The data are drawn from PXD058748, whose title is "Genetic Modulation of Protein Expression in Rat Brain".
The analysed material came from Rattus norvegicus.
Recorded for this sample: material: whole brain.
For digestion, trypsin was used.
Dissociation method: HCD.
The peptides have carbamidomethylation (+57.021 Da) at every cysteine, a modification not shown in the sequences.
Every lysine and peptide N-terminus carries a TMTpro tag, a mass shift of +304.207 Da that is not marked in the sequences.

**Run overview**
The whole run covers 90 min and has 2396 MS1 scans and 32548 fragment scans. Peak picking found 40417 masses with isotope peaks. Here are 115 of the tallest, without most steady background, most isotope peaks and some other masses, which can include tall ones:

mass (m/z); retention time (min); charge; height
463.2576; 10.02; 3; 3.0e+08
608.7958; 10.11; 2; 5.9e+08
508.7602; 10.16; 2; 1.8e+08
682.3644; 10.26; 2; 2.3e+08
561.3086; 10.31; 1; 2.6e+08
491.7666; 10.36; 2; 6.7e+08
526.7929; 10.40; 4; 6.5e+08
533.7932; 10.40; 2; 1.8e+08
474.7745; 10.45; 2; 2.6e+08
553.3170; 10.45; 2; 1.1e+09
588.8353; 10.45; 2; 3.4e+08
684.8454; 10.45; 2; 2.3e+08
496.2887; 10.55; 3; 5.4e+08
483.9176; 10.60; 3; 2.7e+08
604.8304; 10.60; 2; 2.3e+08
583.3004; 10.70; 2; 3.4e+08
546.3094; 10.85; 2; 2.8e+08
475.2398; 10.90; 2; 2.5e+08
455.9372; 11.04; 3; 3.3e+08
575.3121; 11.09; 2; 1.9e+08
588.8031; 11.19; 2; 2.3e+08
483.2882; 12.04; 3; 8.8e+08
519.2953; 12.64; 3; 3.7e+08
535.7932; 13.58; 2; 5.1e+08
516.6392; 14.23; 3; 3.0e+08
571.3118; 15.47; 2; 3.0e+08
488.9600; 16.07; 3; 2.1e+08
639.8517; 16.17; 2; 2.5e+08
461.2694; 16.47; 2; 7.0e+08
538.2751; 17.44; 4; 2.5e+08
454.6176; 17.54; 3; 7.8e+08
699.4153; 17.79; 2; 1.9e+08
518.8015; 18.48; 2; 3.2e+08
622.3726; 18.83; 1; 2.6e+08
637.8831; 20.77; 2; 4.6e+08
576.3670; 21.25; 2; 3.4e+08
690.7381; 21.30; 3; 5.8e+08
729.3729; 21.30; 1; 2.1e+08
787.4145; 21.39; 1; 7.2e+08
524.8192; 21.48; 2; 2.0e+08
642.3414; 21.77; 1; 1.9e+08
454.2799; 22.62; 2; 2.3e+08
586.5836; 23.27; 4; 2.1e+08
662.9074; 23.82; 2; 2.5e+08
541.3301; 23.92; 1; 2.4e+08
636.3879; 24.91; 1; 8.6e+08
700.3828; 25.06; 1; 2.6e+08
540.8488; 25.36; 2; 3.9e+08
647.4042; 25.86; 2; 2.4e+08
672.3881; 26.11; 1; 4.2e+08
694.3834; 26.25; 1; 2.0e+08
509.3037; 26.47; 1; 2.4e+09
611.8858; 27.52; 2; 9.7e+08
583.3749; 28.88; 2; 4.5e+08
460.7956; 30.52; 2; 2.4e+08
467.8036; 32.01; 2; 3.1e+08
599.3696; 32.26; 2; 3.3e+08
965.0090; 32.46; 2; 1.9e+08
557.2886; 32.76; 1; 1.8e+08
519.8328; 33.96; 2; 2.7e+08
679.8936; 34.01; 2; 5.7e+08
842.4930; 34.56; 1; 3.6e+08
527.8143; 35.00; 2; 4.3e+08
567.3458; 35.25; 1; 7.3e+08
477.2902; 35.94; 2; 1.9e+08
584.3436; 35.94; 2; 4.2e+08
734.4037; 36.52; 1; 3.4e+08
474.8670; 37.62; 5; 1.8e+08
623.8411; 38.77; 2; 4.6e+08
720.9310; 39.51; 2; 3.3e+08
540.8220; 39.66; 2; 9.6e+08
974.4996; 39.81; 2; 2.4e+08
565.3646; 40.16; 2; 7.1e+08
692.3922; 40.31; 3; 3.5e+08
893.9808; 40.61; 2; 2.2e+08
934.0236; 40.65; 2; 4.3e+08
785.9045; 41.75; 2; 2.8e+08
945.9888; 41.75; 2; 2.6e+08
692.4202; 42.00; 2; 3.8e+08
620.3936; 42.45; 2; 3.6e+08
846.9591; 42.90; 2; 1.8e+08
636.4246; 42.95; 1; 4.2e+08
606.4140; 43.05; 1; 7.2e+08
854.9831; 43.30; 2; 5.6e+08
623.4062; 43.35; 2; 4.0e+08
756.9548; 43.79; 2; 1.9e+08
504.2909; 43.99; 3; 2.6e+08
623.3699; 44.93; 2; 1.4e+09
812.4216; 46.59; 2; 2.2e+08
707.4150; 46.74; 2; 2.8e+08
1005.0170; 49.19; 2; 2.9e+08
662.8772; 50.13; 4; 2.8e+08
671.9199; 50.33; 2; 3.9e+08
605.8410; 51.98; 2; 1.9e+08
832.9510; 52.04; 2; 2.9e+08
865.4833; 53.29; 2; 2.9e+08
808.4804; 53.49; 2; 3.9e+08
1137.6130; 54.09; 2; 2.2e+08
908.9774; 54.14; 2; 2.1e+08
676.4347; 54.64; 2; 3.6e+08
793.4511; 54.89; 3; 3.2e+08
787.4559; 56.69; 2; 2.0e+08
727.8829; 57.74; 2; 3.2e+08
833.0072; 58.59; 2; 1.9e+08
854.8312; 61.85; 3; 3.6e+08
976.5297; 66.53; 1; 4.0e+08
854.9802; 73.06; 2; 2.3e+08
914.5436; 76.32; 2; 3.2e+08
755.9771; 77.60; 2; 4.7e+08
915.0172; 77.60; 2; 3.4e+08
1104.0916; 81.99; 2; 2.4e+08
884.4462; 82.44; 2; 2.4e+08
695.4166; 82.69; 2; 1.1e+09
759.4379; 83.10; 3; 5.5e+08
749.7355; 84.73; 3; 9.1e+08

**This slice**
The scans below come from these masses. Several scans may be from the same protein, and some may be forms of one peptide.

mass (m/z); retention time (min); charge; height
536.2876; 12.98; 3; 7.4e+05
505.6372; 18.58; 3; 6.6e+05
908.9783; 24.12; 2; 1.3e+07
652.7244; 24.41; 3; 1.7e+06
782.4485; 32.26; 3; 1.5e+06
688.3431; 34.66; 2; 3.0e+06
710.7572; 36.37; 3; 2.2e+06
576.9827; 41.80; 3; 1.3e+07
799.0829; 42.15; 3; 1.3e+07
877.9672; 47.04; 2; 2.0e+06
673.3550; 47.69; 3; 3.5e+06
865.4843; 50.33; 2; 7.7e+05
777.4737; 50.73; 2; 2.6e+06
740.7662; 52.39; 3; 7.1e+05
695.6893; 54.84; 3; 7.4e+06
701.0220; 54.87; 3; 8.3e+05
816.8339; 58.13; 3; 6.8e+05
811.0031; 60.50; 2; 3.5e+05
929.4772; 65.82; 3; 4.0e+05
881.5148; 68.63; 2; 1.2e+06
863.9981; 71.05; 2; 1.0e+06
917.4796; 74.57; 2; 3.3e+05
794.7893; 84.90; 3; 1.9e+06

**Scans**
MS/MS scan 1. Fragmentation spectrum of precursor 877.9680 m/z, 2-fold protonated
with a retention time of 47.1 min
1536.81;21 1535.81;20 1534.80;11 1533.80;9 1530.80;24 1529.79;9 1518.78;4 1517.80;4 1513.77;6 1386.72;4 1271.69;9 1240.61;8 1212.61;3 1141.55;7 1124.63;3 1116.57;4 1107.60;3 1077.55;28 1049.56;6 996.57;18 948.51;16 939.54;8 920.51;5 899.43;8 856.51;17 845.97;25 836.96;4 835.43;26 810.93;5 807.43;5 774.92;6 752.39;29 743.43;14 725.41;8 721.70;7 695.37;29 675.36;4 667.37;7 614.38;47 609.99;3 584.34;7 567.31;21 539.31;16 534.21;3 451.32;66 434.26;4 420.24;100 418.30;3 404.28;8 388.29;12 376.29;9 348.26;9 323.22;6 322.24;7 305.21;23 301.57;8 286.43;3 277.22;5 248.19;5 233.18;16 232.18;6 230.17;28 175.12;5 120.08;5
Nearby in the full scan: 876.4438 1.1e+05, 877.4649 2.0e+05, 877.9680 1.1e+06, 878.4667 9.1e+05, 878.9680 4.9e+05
Top candidate: DFQGM[Oxidation]LEYK (99%)
Annotated peaks:
420.24  b1
451.32  y1
614.38  y2
695.37  b3
752.39  b4
1077.55  b7-CH4SO
835.43  b5-CH4SO
845.97  p-CH4SO²⁺
305.21  whole tag
567.31  b2
996.57  y6-CH4SO
856.51  y4
539.31  a2
948.51  b6-CH4SO
743.43  y3
1271.69  y8-CH4SO
899.43  b5
1240.61  b8-CH4SO
939.54  y5-CH4SO
725.41  y3-H2O
667.37  a3
1141.55  b7
120.08  imm. F
1124.63  y7-CH4SO

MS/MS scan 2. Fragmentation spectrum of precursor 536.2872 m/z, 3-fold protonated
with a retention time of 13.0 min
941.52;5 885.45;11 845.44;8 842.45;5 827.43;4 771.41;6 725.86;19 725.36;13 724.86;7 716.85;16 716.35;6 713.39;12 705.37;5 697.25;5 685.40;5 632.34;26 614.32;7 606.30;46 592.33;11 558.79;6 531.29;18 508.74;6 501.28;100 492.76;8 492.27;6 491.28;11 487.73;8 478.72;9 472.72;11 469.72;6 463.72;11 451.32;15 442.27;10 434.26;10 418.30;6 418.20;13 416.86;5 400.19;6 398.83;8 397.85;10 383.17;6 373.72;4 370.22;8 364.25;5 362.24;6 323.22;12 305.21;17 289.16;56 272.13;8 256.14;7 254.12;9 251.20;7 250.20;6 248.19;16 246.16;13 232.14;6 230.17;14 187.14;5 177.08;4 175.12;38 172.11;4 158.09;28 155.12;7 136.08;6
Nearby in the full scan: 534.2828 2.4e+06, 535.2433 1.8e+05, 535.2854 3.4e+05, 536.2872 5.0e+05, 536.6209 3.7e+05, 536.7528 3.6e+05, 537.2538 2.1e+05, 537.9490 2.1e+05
Top candidate: GEDVNRTLEGGR (99%)
Annotated peaks:
501.28  y9²⁺
289.16  y3
606.30  b3
175.12  y1
158.09  y1-NH3
632.34  y6
531.29  y5
305.21  whole tag
418.20  y4
491.28  b2
885.45  y8-NH3
272.13  y3-NH3
492.76  y9-NH3²⁺
370.22  int VNR
614.32  y6-H2O
232.14  y2
771.41  y7-NH3
558.79  y10²⁺
400.19  y4-H2O
362.24  b1
492.27  y9-H2O²⁺
705.37  b4

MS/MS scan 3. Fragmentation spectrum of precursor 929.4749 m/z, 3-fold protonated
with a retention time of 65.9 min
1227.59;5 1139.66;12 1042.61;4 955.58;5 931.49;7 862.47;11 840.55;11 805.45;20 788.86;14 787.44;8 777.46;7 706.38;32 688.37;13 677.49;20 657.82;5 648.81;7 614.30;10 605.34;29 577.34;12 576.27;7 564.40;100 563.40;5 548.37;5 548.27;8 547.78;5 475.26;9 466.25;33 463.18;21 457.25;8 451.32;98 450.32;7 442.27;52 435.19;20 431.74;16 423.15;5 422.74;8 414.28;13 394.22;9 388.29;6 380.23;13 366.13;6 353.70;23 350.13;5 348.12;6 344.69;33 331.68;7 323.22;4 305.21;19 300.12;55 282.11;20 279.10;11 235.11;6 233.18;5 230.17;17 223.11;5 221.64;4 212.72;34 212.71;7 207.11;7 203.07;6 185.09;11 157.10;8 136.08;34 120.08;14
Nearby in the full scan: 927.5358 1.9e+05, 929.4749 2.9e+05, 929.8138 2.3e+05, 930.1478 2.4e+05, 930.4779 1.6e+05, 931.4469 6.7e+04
Top candidate: HYTVGSYDSFDAPSDYIIK (99%)
Annotated peaks:
564.40  y2
451.32  y1
300.12  int PSD
442.27  b1
136.08  imm. Y
344.69  b3-H2O²⁺
466.25  b6-H2O²⁺
706.38  b3
605.34  b2
353.70  b3²⁺
463.18  int PSDY
805.45  b4
282.11  int PSD-H2O
677.49  y3
305.21  whole tag
431.74  b5²⁺
120.08  imm. F
788.86  b11²⁺
414.28  a1
688.37  b3-H2O
577.34  a2
1139.66  y7
279.10  int YD
862.47  b5
840.55  y4
185.09  int PS
614.30  b8²⁺
394.22  b4-H2O²⁺
475.26  b6²⁺
787.44  b4-H2O
157.10  int VG
422.74  b5-H2O²⁺
648.81  b9-H2O²⁺
207.11  int SF-CO
931.49  b6-H2O
576.27  int PSDYI
777.46  a4
348.12  int SYD-H2O
203.07  int DS
366.13  int SYD
235.11  int SF
657.82  b9²⁺
423.15  int GSYD
955.58  y5
547.78  b7-H2O²⁺
350.13  int DSF
1227.59  b8
1042.61  y6
221.64  b1²⁺

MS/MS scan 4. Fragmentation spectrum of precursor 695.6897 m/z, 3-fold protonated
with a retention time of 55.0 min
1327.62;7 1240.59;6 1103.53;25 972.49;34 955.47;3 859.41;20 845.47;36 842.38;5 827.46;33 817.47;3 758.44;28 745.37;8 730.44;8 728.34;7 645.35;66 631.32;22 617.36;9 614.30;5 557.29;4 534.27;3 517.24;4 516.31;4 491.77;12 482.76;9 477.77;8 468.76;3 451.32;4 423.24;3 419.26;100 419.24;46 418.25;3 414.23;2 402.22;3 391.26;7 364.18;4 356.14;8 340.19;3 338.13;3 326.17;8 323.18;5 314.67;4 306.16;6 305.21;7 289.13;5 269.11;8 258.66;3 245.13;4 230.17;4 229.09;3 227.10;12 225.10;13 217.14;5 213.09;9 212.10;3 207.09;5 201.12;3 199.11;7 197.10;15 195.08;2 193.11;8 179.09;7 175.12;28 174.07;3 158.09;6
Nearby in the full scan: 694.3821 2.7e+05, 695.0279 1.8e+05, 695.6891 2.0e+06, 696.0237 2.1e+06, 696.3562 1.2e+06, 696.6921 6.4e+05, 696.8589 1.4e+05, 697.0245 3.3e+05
Top candidate: NPEISHMLNNPDIMR (99%)
Annotated peaks:
419.26  b1
645.35  b3
419.24  y3
845.47  b5
972.49  y8
827.46  b5-H2O
175.12  y1
758.44  b4
1103.53  y9
631.32  y5
859.41  y7
197.10  int SH-CO
225.10  int SH
227.10  int PE
491.77  b6²⁺
482.76  b6-H2O²⁺
617.36  a3
213.09  int PD
745.37  y6
269.11  int HM
326.17  int PDI
356.14  int SHM
730.44  a4
391.26  a1
1327.62  y11
199.11  int PE-CO
305.21  whole tag
728.34  y6-NH3
306.16  y2
158.09  y1-NH3
1240.59  y10
289.13  y2-NH3
217.14  int ML-CO
614.30  y5-NH3
842.38  y7-NH3
207.09  int SH-H2O
364.18  y6-H2O²⁺
245.13  int ML
517.24  y4-NH3
557.29  b7²⁺
516.31  b2
229.09  int NN
817.47  a5
201.12  int IS
402.22  y3-NH3
955.47  y8-NH3
534.27  y4
212.10  int NP
340.19  int PEI
338.13  int SHM-H2O

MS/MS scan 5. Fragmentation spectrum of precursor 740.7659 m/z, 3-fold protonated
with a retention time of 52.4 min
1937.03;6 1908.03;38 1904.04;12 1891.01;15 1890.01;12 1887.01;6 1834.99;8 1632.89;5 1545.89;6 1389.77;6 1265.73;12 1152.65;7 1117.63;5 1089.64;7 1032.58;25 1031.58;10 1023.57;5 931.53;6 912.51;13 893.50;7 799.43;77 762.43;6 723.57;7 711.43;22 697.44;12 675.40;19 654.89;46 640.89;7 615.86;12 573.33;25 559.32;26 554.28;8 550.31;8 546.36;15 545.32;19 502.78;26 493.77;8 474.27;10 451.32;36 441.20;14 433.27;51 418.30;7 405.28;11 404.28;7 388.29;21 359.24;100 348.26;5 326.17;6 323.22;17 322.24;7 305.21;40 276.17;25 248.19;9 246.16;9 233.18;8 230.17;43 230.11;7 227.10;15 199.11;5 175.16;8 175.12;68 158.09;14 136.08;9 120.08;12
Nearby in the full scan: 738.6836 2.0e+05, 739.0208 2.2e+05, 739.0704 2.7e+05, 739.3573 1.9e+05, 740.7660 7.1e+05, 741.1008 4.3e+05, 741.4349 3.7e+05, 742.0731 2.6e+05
Top candidate: QLESNKIPEVDLAR (99%)
Annotated peaks:
359.24  y3
799.43  y7
175.12  y1
433.27  b1
654.89  b6²⁺
305.21  whole tag
573.33  y5
711.43  b7²⁺
675.40  b3
227.10  int PE
546.36  b2
441.20  int PEVD
158.09  y1-NH3
912.51  y8
405.28  a1
474.27  y4
246.16  y2
554.28  int PEVDL
1545.89  y11
326.17  int PEV
931.53  b11²⁺
762.43  b4
199.11  int PE-CO

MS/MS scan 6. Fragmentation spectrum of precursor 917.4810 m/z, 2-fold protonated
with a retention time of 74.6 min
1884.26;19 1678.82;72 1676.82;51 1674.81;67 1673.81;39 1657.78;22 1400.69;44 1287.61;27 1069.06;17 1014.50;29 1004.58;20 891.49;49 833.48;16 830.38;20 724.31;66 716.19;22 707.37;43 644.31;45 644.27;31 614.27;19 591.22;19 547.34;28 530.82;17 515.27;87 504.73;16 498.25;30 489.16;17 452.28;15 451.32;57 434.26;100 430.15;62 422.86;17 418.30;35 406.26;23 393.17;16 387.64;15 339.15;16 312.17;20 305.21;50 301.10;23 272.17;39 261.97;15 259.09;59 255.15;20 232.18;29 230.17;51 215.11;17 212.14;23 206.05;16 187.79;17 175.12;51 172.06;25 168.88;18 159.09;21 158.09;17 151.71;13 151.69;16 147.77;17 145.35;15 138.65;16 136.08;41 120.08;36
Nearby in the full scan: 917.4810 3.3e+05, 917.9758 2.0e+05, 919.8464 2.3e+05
Top candidate: ELCLALGEEWGPR (99%)
Annotated peaks:
434.26  b1
515.27  y4
175.12  y1
305.21  whole tag
891.49  b5
644.31  y5
1400.69  y12
707.37  b3
272.17  y2
498.25  y4-NH3
1014.50  y9
547.34  b2
1287.61  y11
406.26  a1
159.09  imm. W
830.38  y7
312.17  y3-NH3
255.15  y2-NH3
1004.58  b6
158.09  y1-NH3

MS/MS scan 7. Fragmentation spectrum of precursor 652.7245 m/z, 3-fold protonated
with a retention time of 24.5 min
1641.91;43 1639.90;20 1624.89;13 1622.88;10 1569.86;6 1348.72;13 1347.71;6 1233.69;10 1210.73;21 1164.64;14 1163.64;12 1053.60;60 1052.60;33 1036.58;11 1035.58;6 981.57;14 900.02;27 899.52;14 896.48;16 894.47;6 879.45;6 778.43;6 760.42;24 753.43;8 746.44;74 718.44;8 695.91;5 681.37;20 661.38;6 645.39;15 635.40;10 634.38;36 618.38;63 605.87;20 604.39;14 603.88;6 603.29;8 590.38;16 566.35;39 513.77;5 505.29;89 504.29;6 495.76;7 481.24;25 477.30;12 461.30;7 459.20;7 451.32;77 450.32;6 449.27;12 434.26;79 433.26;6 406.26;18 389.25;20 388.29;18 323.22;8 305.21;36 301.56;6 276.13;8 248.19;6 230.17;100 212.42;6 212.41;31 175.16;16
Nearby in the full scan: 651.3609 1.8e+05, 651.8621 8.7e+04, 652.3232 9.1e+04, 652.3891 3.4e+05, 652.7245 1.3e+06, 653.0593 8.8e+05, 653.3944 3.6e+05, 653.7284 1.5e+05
Top candidate: EAIQPKDDK (99%)
Annotated peaks:
505.29  b2
434.26  b1
451.32  y1
746.44  b4
618.38  b3
566.35  y2
305.21  whole tag
760.42  int PKDD
1210.73  y5
605.87  y5²⁺
681.37  y3
406.26  a1
590.38  a3
645.39  int PKD
477.30  a2
753.43  b8²⁺
718.44  a4
661.38  y6-NH3²⁺
695.91  b7²⁺

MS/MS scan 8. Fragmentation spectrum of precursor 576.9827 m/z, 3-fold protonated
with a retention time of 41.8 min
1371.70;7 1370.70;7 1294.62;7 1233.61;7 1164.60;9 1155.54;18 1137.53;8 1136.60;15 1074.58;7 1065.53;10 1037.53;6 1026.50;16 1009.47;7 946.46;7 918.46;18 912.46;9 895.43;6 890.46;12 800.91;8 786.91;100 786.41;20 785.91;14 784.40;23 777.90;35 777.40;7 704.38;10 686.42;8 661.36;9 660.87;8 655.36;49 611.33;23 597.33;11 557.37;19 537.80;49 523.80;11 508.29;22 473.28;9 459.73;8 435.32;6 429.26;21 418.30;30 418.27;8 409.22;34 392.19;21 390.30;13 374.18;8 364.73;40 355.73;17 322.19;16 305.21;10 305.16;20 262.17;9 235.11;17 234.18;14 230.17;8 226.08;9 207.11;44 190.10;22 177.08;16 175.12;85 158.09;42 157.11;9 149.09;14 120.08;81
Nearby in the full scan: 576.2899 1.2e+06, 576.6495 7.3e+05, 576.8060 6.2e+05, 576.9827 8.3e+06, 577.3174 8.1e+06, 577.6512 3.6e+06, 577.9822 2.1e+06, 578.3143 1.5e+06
Top candidate: LRENQEFVSFR (99%)
Annotated peaks:
175.12  y1
120.08  imm. F
537.80  b6²⁺
655.36  y5
207.11  int SF-CO
158.09  y1-NH3
409.22  y3
418.30  b1
784.40  y6
611.33  b7²⁺
508.29  y4
392.19  y3-NH3
305.16  y2-NH3
557.37  b2-NH3
1155.54  y9
235.11  int SF
1026.50  y8
322.19  y2
390.30  a1
305.21  whole tag
704.38  b9²⁺
912.46  y7
473.28  b5²⁺
157.11  y1-H2O
661.36  b8²⁺ isotope
686.42  b3-NH3
1137.53  y9-H2O
660.87  b8²⁺
1294.62  y10-NH3
1009.47  y8-NH3
1074.58  b6
895.43  y7-NH3

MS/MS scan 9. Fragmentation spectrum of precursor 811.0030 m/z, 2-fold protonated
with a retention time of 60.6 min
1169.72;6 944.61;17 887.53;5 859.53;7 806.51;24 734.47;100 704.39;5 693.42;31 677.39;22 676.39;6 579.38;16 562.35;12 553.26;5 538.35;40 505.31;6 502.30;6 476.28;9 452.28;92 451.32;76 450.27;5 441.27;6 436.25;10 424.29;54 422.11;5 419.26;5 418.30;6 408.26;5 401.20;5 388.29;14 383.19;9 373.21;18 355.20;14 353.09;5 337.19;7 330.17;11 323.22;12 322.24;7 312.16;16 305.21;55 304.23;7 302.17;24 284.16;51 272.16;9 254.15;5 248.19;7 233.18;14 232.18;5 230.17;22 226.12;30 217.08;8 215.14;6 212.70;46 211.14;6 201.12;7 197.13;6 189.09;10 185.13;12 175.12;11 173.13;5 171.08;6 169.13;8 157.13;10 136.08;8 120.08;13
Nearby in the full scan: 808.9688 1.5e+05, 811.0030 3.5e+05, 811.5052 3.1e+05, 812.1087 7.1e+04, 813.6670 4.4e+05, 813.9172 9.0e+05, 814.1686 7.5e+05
Top candidate: FPQPIPVSK (99%)
Annotated peaks:
734.47  y4
452.28  b1
451.32  y1
305.21  whole tag
284.16  int PVS
538.35  y2
677.39  b3
944.61  y6
120.08  imm. F
436.25  int PQPI
859.53  a5
1169.72  y8
887.53  b5

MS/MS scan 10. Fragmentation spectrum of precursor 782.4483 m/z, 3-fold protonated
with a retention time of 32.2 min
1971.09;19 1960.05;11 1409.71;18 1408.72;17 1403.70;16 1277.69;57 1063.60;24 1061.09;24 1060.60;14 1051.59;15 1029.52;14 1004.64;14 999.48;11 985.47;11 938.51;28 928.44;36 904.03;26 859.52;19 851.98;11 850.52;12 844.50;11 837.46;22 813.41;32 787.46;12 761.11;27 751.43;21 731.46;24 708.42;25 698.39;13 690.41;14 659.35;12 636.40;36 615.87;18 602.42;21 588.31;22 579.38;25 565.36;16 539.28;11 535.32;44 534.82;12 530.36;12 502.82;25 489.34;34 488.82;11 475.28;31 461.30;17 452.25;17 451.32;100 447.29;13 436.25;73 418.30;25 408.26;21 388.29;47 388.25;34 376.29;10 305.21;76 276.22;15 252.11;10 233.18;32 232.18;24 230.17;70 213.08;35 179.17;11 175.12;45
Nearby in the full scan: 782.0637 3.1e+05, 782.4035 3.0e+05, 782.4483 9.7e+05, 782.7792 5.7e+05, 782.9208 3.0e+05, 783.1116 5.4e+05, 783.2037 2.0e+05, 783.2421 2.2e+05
Top candidate: M[Oxidation]SPKPELTEEQK (99%)
Annotated peaks:
451.32  y1
305.21  whole tag
1277.69  y8
475.28  b2-CH4SO
938.51  y5
761.11  p-CH4SO³⁺
904.03  y10²⁺
579.38  y2
708.42  y3
837.46  y4
452.25  b1
1051.59  y6
690.41  y3-H2O
1004.64  b4-CH4SO
534.82  b4²⁺
539.28  b2

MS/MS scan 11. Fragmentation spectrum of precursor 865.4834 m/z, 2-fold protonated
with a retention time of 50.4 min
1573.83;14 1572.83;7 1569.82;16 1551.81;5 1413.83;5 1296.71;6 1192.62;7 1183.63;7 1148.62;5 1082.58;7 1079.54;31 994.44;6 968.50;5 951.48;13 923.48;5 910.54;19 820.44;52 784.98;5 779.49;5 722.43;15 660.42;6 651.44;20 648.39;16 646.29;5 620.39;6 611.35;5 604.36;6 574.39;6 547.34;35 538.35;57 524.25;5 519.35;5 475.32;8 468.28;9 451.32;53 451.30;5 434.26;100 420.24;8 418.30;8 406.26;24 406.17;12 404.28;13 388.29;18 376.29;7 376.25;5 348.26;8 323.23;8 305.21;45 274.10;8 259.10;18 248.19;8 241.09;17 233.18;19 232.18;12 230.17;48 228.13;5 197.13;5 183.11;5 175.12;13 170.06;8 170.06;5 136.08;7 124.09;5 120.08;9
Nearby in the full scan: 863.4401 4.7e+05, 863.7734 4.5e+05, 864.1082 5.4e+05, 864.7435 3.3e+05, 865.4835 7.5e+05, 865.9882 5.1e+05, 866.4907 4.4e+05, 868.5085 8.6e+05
Top candidate: ELTGDMQLSK (99%)
Annotated peaks:
434.26  b1
538.35  y2
451.32  y1
820.44  b5
305.21  whole tag
547.34  b2
1079.54  b7
406.26  a1
651.44  y3
910.54  y5
648.39  b3
951.48  b6
274.10  int TGD
1082.58  y7
1192.62  b8
1183.63  y8
620.39  a3
1296.71  y9
519.35  a2
923.48  a6
779.49  y4

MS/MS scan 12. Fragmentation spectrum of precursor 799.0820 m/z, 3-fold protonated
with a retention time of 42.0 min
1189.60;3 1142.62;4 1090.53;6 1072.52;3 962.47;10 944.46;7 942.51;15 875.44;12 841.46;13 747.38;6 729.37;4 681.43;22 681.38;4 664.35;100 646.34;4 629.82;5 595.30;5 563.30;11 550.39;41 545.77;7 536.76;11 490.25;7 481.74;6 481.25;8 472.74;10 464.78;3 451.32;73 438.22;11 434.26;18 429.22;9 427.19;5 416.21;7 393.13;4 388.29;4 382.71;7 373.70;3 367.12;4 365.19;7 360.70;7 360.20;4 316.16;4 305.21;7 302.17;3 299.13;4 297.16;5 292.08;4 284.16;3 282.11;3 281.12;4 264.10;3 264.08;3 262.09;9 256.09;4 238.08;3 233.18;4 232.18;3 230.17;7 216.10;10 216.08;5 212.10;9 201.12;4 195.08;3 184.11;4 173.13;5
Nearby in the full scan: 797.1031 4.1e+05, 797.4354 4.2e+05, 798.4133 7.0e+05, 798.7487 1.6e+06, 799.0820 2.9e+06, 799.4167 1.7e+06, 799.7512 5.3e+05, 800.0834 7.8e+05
Top candidate: EEM[Oxidation]TQSQVSITCMVK (80%); else EETM[Oxidation]QSQVSITCMVK (5%)
Annotated peaks (first sequence):
451.32  y1
550.39  y2
681.43  y3
434.26  b1
942.51  y5
841.46  y4
875.44  b5-CH4SO
563.30  b2
962.47  b6-CH4SO
305.21  whole tag
1090.53  b7-CH4SO
747.38  b4-CH4SO
393.13  int TCM
1142.62  y7
646.34  b3-CH4SO
284.16  int SIT-H2O
302.17  int SIT
1189.60  b8-CH4SO

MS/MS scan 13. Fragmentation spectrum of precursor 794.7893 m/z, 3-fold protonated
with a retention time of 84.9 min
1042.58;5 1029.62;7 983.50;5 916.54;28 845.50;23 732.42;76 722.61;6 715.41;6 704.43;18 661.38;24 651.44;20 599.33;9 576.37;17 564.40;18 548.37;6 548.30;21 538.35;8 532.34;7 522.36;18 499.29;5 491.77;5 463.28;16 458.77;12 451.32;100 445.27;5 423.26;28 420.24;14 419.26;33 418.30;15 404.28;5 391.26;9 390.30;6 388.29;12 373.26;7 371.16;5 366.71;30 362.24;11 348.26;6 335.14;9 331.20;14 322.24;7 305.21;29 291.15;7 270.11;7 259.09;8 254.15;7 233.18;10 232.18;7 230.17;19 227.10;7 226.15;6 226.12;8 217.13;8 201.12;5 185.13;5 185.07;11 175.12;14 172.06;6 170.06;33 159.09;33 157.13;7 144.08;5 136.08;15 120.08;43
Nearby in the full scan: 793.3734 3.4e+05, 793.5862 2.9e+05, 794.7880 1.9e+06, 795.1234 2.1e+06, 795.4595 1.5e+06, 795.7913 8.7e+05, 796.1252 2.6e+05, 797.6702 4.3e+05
Top candidate: DQLALAIGTLGENMSLK (99%)
Annotated peaks:
451.32  y1
732.42  b4
305.21  whole tag
916.54  b6
661.38  b3
845.50  b5
548.30  b2
651.44  y3
704.43  a4
564.40  y2
420.24  b1
1029.62  b7

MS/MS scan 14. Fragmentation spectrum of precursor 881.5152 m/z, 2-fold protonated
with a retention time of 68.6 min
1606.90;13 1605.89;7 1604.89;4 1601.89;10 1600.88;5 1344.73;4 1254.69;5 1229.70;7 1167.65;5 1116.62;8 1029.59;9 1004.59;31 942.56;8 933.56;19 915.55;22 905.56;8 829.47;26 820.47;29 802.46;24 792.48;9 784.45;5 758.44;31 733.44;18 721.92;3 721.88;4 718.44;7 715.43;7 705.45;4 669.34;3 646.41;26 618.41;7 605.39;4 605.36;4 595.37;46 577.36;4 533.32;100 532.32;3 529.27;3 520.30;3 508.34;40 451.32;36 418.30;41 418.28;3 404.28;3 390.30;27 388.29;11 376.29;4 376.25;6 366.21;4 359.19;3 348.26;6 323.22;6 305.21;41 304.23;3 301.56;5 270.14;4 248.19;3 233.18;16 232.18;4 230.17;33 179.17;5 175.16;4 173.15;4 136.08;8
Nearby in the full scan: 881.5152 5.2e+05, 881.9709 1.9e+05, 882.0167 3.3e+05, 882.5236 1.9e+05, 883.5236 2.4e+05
Top candidate: LDLSSLAYSGK (99%)
Annotated peaks:
533.32  b2
595.37  y3
305.21  whole tag
418.30  b1
508.34  y2
451.32  y1
758.44  y4
1004.59  b7
820.47  b5
390.30  a1
829.47  y5
646.41  b3
802.46  b5-H2O
915.55  b6-H2O
933.56  b6
733.44  b4
1029.59  y7
792.48  a5
905.56  a6
942.56  y6
1116.62  y8
136.08  imm. Y
618.41  a3
1229.70  y9
715.43  b4-H2O
1254.69  b9
1167.65  b8
705.45  a4
577.36  y3-H2O
1344.73  y10
359.19  int SSLA

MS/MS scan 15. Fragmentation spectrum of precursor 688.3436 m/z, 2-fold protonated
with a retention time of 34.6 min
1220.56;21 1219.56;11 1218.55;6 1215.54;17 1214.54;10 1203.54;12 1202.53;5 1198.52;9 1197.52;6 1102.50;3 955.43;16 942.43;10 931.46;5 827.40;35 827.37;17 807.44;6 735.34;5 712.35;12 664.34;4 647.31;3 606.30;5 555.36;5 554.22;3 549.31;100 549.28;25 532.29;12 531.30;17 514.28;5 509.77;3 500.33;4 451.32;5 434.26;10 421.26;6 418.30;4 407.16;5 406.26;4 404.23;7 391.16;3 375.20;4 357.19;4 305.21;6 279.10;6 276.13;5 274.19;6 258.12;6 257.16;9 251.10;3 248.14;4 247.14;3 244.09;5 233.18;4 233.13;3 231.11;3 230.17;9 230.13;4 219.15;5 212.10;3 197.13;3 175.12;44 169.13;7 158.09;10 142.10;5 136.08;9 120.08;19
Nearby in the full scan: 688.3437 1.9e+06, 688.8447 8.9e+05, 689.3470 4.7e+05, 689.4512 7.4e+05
Top candidate: EDYDQFVR (99%)
Annotated peaks:
549.31  y4
175.12  y1
827.40  y6
549.28  b2
120.08  imm. F
827.37  b4
531.30  y4-H2O
955.43  b5
712.35  b3
532.29  y4-NH3
158.09  y1-NH3
942.43  y7
434.26  b1
136.08  imm. Y
257.16  y2-NH3
404.23  y3-NH3
421.26  y3
279.10  int DY
305.21  whole tag
274.19  y2
244.09  int DQ
407.16  int YDQ
276.13  int QF
219.15  int FV-CO
664.34  y5
248.14  int QF-CO
375.20  int QFV
406.26  a1
1102.50  b6
247.14  int FV
391.16  int DQF
251.10  int DY-CO
554.22  int YDQF
647.31  y5-NH3

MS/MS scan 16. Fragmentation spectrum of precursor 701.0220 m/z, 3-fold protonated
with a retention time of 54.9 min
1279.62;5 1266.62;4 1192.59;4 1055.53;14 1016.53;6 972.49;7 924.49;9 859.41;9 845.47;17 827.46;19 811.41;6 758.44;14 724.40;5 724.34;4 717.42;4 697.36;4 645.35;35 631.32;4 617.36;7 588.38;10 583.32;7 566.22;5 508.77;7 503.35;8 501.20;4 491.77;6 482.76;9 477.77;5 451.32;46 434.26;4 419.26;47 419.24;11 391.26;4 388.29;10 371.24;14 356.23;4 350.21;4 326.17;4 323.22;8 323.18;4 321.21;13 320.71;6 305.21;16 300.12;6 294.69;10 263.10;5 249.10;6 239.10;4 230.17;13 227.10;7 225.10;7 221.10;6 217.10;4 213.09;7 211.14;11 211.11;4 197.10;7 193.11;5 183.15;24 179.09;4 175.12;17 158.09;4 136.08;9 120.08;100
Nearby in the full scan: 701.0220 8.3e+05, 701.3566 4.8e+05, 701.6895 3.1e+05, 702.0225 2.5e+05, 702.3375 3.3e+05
Relative to scan 4, the neutral mass is about 16.00 Da heavier. Recurring here: that scan's b4, b5, b6²⁺, y1, y3, y5, y7 and y8.
Top candidate: NPEISHM[Oxidation]LNNPDIMR (99%)
Annotated peaks:
419.26  b1
645.35  b3
827.46  b5-H2O
845.47  b5
175.12  y1
305.21  whole tag
758.44  b4
1055.53  y9-CH4SO
419.24  y3
859.41  y7
482.76  b6-H2O²⁺
617.36  a3
972.49  y8
491.77  b6²⁺
1279.62  y11-CH4SO
158.09  y1-NH3
631.32  y5
391.26  a1
326.17  int PDI
1192.59  y10-CH4SO

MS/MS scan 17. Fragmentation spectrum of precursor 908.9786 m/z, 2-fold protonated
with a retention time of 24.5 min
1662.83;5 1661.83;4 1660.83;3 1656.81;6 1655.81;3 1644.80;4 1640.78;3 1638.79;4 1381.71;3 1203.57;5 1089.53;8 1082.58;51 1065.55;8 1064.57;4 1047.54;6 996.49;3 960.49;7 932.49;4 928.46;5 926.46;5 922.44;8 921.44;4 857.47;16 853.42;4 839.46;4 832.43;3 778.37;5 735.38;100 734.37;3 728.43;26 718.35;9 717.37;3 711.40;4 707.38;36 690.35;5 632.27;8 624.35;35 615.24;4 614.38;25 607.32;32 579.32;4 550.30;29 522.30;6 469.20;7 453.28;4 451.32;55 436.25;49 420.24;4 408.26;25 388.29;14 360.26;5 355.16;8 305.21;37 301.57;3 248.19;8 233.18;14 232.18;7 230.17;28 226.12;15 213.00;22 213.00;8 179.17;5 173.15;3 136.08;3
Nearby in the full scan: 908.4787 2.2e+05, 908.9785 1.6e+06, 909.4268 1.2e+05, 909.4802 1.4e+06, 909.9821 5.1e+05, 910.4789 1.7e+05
Top candidate: MNGQPQENYK (99%)
Annotated peaks:
735.38  b4
451.32  y1
1082.58  y6
436.25  b1
305.21  whole tag
707.38  a4
607.32  b3
550.30  b2
728.43  y3
614.38  y2
408.26  a1
857.47  y4
226.12  int QP
718.35  b4-NH3
632.27  int PQENY
355.16  int PQE
1065.55  y6-NH3
1089.53  b7
469.20  int PQEN
960.49  b6
522.30  a2
1203.57  b8
579.32  a3
839.46  y4-H2O
1064.57  y6-H2O
711.40  y3-NH3
932.49  a6
136.08  imm. Y
1381.71  y9
717.37  b4-H2O
832.43  b5

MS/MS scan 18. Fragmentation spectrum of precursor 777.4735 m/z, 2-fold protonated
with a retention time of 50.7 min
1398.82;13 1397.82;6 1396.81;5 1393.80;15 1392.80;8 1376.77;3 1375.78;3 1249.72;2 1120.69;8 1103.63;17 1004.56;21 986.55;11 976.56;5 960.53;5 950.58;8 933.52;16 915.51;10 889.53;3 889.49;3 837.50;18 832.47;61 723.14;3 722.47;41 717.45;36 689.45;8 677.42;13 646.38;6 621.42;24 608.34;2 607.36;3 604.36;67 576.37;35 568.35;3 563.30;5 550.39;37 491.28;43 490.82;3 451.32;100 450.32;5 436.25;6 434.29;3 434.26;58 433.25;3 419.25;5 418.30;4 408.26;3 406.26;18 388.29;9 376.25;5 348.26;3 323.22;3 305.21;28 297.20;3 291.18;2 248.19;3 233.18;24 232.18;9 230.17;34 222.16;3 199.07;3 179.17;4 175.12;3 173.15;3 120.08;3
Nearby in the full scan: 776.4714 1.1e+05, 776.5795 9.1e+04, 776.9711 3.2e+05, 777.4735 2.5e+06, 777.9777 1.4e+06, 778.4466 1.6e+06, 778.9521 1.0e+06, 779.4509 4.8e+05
Top candidate: EGLIDTAVK (99%)
Annotated peaks:
451.32  y1
604.36  b3
832.47  b5
434.26  b1
491.28  b2
722.47  y4
550.39  y2
717.45  b4
576.37  a3
305.21  whole tag
621.42  y3
1004.56  b7
837.50  y5
406.26  a1
1103.63  b8
933.52  b6
986.55  b7-H2O
915.51  b6-H2O
689.45  a4
950.58  y6
1120.69  y8
976.56  a7
419.25  y5²⁺
434.29  y1-NH3

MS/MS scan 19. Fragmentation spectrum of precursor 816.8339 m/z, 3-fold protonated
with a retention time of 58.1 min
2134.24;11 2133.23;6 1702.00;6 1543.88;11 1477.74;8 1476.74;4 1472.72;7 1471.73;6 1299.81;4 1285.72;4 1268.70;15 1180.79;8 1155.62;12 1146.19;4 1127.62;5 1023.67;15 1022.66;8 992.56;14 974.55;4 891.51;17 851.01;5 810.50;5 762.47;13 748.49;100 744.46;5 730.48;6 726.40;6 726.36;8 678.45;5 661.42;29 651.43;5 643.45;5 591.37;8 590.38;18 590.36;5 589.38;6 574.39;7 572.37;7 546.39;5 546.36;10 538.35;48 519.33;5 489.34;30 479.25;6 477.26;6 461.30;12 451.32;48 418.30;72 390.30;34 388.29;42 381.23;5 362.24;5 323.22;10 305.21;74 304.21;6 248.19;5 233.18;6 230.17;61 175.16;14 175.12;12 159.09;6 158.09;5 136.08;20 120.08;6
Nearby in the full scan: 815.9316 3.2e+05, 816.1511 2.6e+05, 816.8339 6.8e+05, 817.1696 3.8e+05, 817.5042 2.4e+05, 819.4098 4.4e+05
Top candidate: LATATETYIKPISK (99%)
Annotated peaks:
748.49  y4
305.21  whole tag
418.30  b1
538.35  y2
451.32  y1
390.30  a1
489.34  b2
661.42  b4
136.08  imm. Y
590.38  b3
891.51  b6
1268.70  b9
992.56  b7
762.47  b5
1155.62  b8
1180.79  y5
572.37  b3-H2O
730.48  y4-H2O
651.43  y3
744.46  b5-H2O
546.39  int IK
851.01  b10²⁺
810.50  int TYIK
643.45  int IKP
974.55  b7-H2O

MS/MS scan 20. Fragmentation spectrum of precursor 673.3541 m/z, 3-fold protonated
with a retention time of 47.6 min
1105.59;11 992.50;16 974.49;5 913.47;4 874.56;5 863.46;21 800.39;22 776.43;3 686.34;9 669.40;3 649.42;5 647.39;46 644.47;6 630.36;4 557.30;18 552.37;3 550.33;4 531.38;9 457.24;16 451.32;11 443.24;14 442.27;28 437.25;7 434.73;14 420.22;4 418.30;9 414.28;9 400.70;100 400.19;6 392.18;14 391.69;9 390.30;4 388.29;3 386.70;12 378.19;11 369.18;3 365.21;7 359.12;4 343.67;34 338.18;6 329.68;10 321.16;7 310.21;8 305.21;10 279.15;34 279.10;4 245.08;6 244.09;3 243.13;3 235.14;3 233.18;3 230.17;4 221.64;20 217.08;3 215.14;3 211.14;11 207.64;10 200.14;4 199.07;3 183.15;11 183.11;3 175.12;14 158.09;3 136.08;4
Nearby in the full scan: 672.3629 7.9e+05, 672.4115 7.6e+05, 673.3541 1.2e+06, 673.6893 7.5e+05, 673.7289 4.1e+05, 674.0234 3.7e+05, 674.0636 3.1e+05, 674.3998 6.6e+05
Top candidate: HDENILESEPIVYR (99%)
Annotated peaks:
400.70  b4²⁺
647.39  y5
343.67  b3²⁺
279.15  b2²⁺
442.27  b1
800.39  b4
863.46  y7
221.64  b1²⁺
557.30  b2
457.24  b5²⁺
992.50  y8
392.18  b4-NH3²⁺
175.12  y1
1105.59  y9
183.15  int PI-CO
211.14  int PI
305.21  whole tag
414.28  a1
391.69  b4-H2O²⁺
686.34  b3
310.21  int PIV
437.25  y3
321.16  y2-NH3
245.08  int DE
338.18  y2
974.49  y8-H2O
359.12  int DEN
136.08  imm. Y
420.22  y3-NH3
550.33  y4
630.36  y5-NH3
913.47  b5
243.13  int LE
158.09  y1-NH3
217.08  int ES
776.43  y6
244.09  int EN
199.07  int ES-H2O
215.14  int LE-CO

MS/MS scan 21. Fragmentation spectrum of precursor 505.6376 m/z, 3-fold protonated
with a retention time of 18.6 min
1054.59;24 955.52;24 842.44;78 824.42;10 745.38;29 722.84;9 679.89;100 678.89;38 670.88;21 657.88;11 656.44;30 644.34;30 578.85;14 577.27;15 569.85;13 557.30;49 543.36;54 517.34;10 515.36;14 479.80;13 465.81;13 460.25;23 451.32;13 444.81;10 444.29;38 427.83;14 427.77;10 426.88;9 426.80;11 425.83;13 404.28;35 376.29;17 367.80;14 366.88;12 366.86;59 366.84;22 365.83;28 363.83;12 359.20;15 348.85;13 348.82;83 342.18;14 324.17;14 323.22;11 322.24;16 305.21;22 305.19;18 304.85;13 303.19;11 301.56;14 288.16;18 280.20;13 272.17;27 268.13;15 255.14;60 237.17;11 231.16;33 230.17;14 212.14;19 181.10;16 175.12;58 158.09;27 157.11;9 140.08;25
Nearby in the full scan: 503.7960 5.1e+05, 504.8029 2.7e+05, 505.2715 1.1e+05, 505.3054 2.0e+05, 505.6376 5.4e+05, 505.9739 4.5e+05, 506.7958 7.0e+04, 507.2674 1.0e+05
Top candidate: RVLPTSPTSPR (99%)
Annotated peaks:
842.44  y8
255.14  y2-NH3
175.12  y1
543.36  b2-NH3
557.30  y5
231.16  b1²⁺
644.34  y6
656.44  b3-NH3
745.38  y7
158.09  y1-NH3
272.17  y2
1054.59  y10
955.52  y9
460.25  y4
305.21  whole tag
359.20  y3
578.85  b8²⁺
342.18  y3-NH3
479.80  b6²⁺
569.85  b8-H2O²⁺
427.77  b5-NH3²⁺
824.42  y8-H2O
157.11  y1-H2O

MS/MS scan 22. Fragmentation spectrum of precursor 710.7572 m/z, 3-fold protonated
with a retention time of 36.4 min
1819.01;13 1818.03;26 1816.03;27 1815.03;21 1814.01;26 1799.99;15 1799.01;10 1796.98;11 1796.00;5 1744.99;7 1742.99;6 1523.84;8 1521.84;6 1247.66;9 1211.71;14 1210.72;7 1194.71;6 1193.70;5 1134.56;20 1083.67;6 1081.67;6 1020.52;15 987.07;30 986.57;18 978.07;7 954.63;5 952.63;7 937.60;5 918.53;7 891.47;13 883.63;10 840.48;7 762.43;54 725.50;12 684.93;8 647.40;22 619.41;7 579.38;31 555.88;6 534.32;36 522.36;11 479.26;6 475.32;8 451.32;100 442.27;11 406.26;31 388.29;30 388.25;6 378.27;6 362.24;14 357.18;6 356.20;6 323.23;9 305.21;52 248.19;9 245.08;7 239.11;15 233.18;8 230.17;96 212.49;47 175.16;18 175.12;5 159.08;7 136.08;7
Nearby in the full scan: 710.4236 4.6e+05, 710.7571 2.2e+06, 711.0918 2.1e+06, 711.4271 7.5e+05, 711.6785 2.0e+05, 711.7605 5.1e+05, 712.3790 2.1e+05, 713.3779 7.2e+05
Top candidate: TQLDEENLKK (99%)
Annotated peaks:
451.32  y1
762.43  b4
305.21  whole tag
534.32  b2
406.26  b1
647.40  b3
1134.56  b7
1020.52  b6
891.47  b5
883.63  y2
684.93  y6²⁺
619.41  a3
840.48  b9²⁺
357.18  int QLD
378.27  a1
555.88  y4²⁺

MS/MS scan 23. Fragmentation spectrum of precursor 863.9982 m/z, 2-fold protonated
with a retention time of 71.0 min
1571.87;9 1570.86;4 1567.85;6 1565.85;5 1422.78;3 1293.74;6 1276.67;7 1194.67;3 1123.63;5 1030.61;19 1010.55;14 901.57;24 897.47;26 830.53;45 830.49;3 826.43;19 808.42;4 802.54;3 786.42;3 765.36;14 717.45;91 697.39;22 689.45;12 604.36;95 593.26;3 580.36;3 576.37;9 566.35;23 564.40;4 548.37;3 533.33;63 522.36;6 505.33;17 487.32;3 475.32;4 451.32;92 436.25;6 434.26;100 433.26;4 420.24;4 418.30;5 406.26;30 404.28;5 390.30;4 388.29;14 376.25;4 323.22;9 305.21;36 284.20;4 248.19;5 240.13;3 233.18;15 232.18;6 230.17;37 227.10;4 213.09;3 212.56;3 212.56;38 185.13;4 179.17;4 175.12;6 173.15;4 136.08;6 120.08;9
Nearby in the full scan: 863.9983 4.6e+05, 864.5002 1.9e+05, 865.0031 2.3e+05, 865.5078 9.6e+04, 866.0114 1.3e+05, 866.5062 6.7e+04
Top candidate: EVALLAEMDK (99%)
Annotated peaks:
434.26  b1
604.36  b3
451.32  y1
717.45  b4
533.33  b2
830.53  b5
305.21  whole tag
406.26  a1
897.47  y5
901.57  b6
566.35  y2
697.39  y3
1030.61  b7
826.43  y4
505.33  a2
1010.55  y6
689.45  a4
576.37  a3
1276.67  b9
1293.74  y9
1123.63  y7
808.42  y4-H2O
284.20  int VAL
185.13  int AL
1194.67  y8
802.54  a5

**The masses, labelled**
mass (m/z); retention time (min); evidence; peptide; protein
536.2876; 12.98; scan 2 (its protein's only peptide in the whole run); GEDVNRTLEGGR; Mtpn (rests on one peptide)
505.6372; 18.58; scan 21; RVLPTSPTSPR; Shank1 (or a close relative)
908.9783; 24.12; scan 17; MNGQPQENYK; Igg-2a (or a close relative)
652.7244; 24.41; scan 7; EAIQPKDDK; Myo5a
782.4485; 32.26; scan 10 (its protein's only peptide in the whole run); M[Oxidation]SPKPELTEEQK; Cetn2 (rests on one peptide)
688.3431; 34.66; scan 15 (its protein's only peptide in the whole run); EDYDQFVR; Prickle2 (rests on one peptide)
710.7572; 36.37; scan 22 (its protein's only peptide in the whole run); TQLDEENLKK; Sik3 (rests on one peptide)
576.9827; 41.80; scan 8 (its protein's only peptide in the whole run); LRENQEFVSFR; Nipsnap2 (rests on one peptide)
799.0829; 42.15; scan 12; EEM[Oxidation]TQSQVSITCMVK (uncertain); Igg-2a, if the peptide is right
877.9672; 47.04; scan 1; DFQGM[Oxidation]LEYK; Myo5a
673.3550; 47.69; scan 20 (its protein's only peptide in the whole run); HDENILESEPIVYR; Edc3 (rests on one peptide)
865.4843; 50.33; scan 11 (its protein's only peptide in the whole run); ELTGDMQLSK; Ascc3 (rests on one peptide)
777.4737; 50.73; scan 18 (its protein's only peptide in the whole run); EGLIDTAVK; Polr2a (rests on one peptide)
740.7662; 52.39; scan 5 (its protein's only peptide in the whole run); QLESNKIPEVDLAR; Psap (rests on one peptide)
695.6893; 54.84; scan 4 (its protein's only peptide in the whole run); NPEISHMLNNPDIMR; a variant or close relative of Ubqln2 (rests on one peptide)
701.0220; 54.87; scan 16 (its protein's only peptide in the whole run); NPEISHM[Oxidation]LNNPDIMR; a variant or close relative of Ubqln2 (rests on one peptide)
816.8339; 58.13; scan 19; LATATETYIKPISK; Myo5a
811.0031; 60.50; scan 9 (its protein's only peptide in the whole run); FPQPIPVSK; Med1 (rests on one peptide)
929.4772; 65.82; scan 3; HYTVGSYDSFDAPSDYIIK; Shank1
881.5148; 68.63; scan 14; LDLSSLAYSGK; Fxn
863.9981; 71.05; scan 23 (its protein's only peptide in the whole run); EVALLAEMDK; Spats2 (rests on one peptide)
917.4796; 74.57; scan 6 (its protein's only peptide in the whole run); ELCLALGEEWGPR; Ccdc85b (rests on one peptide)
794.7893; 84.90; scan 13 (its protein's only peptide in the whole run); DQLALAIGTLGENMSLK; Tsfm (rests on one peptide)

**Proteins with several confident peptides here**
- Scans 1, 7 and 19: 3 peptides of Unconventional myosin-Va (Myo5a, Q9QYF3). These scans cover residues 380-393, 1278-1286 and 1445-1453 of its 1828 residues.
- Scans 3 and 21: 2 peptides of Isoform 3 of SH3 and multiple ankyrin repeat domains protein 1 (Shank1, Q9WV48-3). These scans cover residues 633-651 and 1522-1532 of its 2158 residues. 1 of the peptides could also come from a close relative.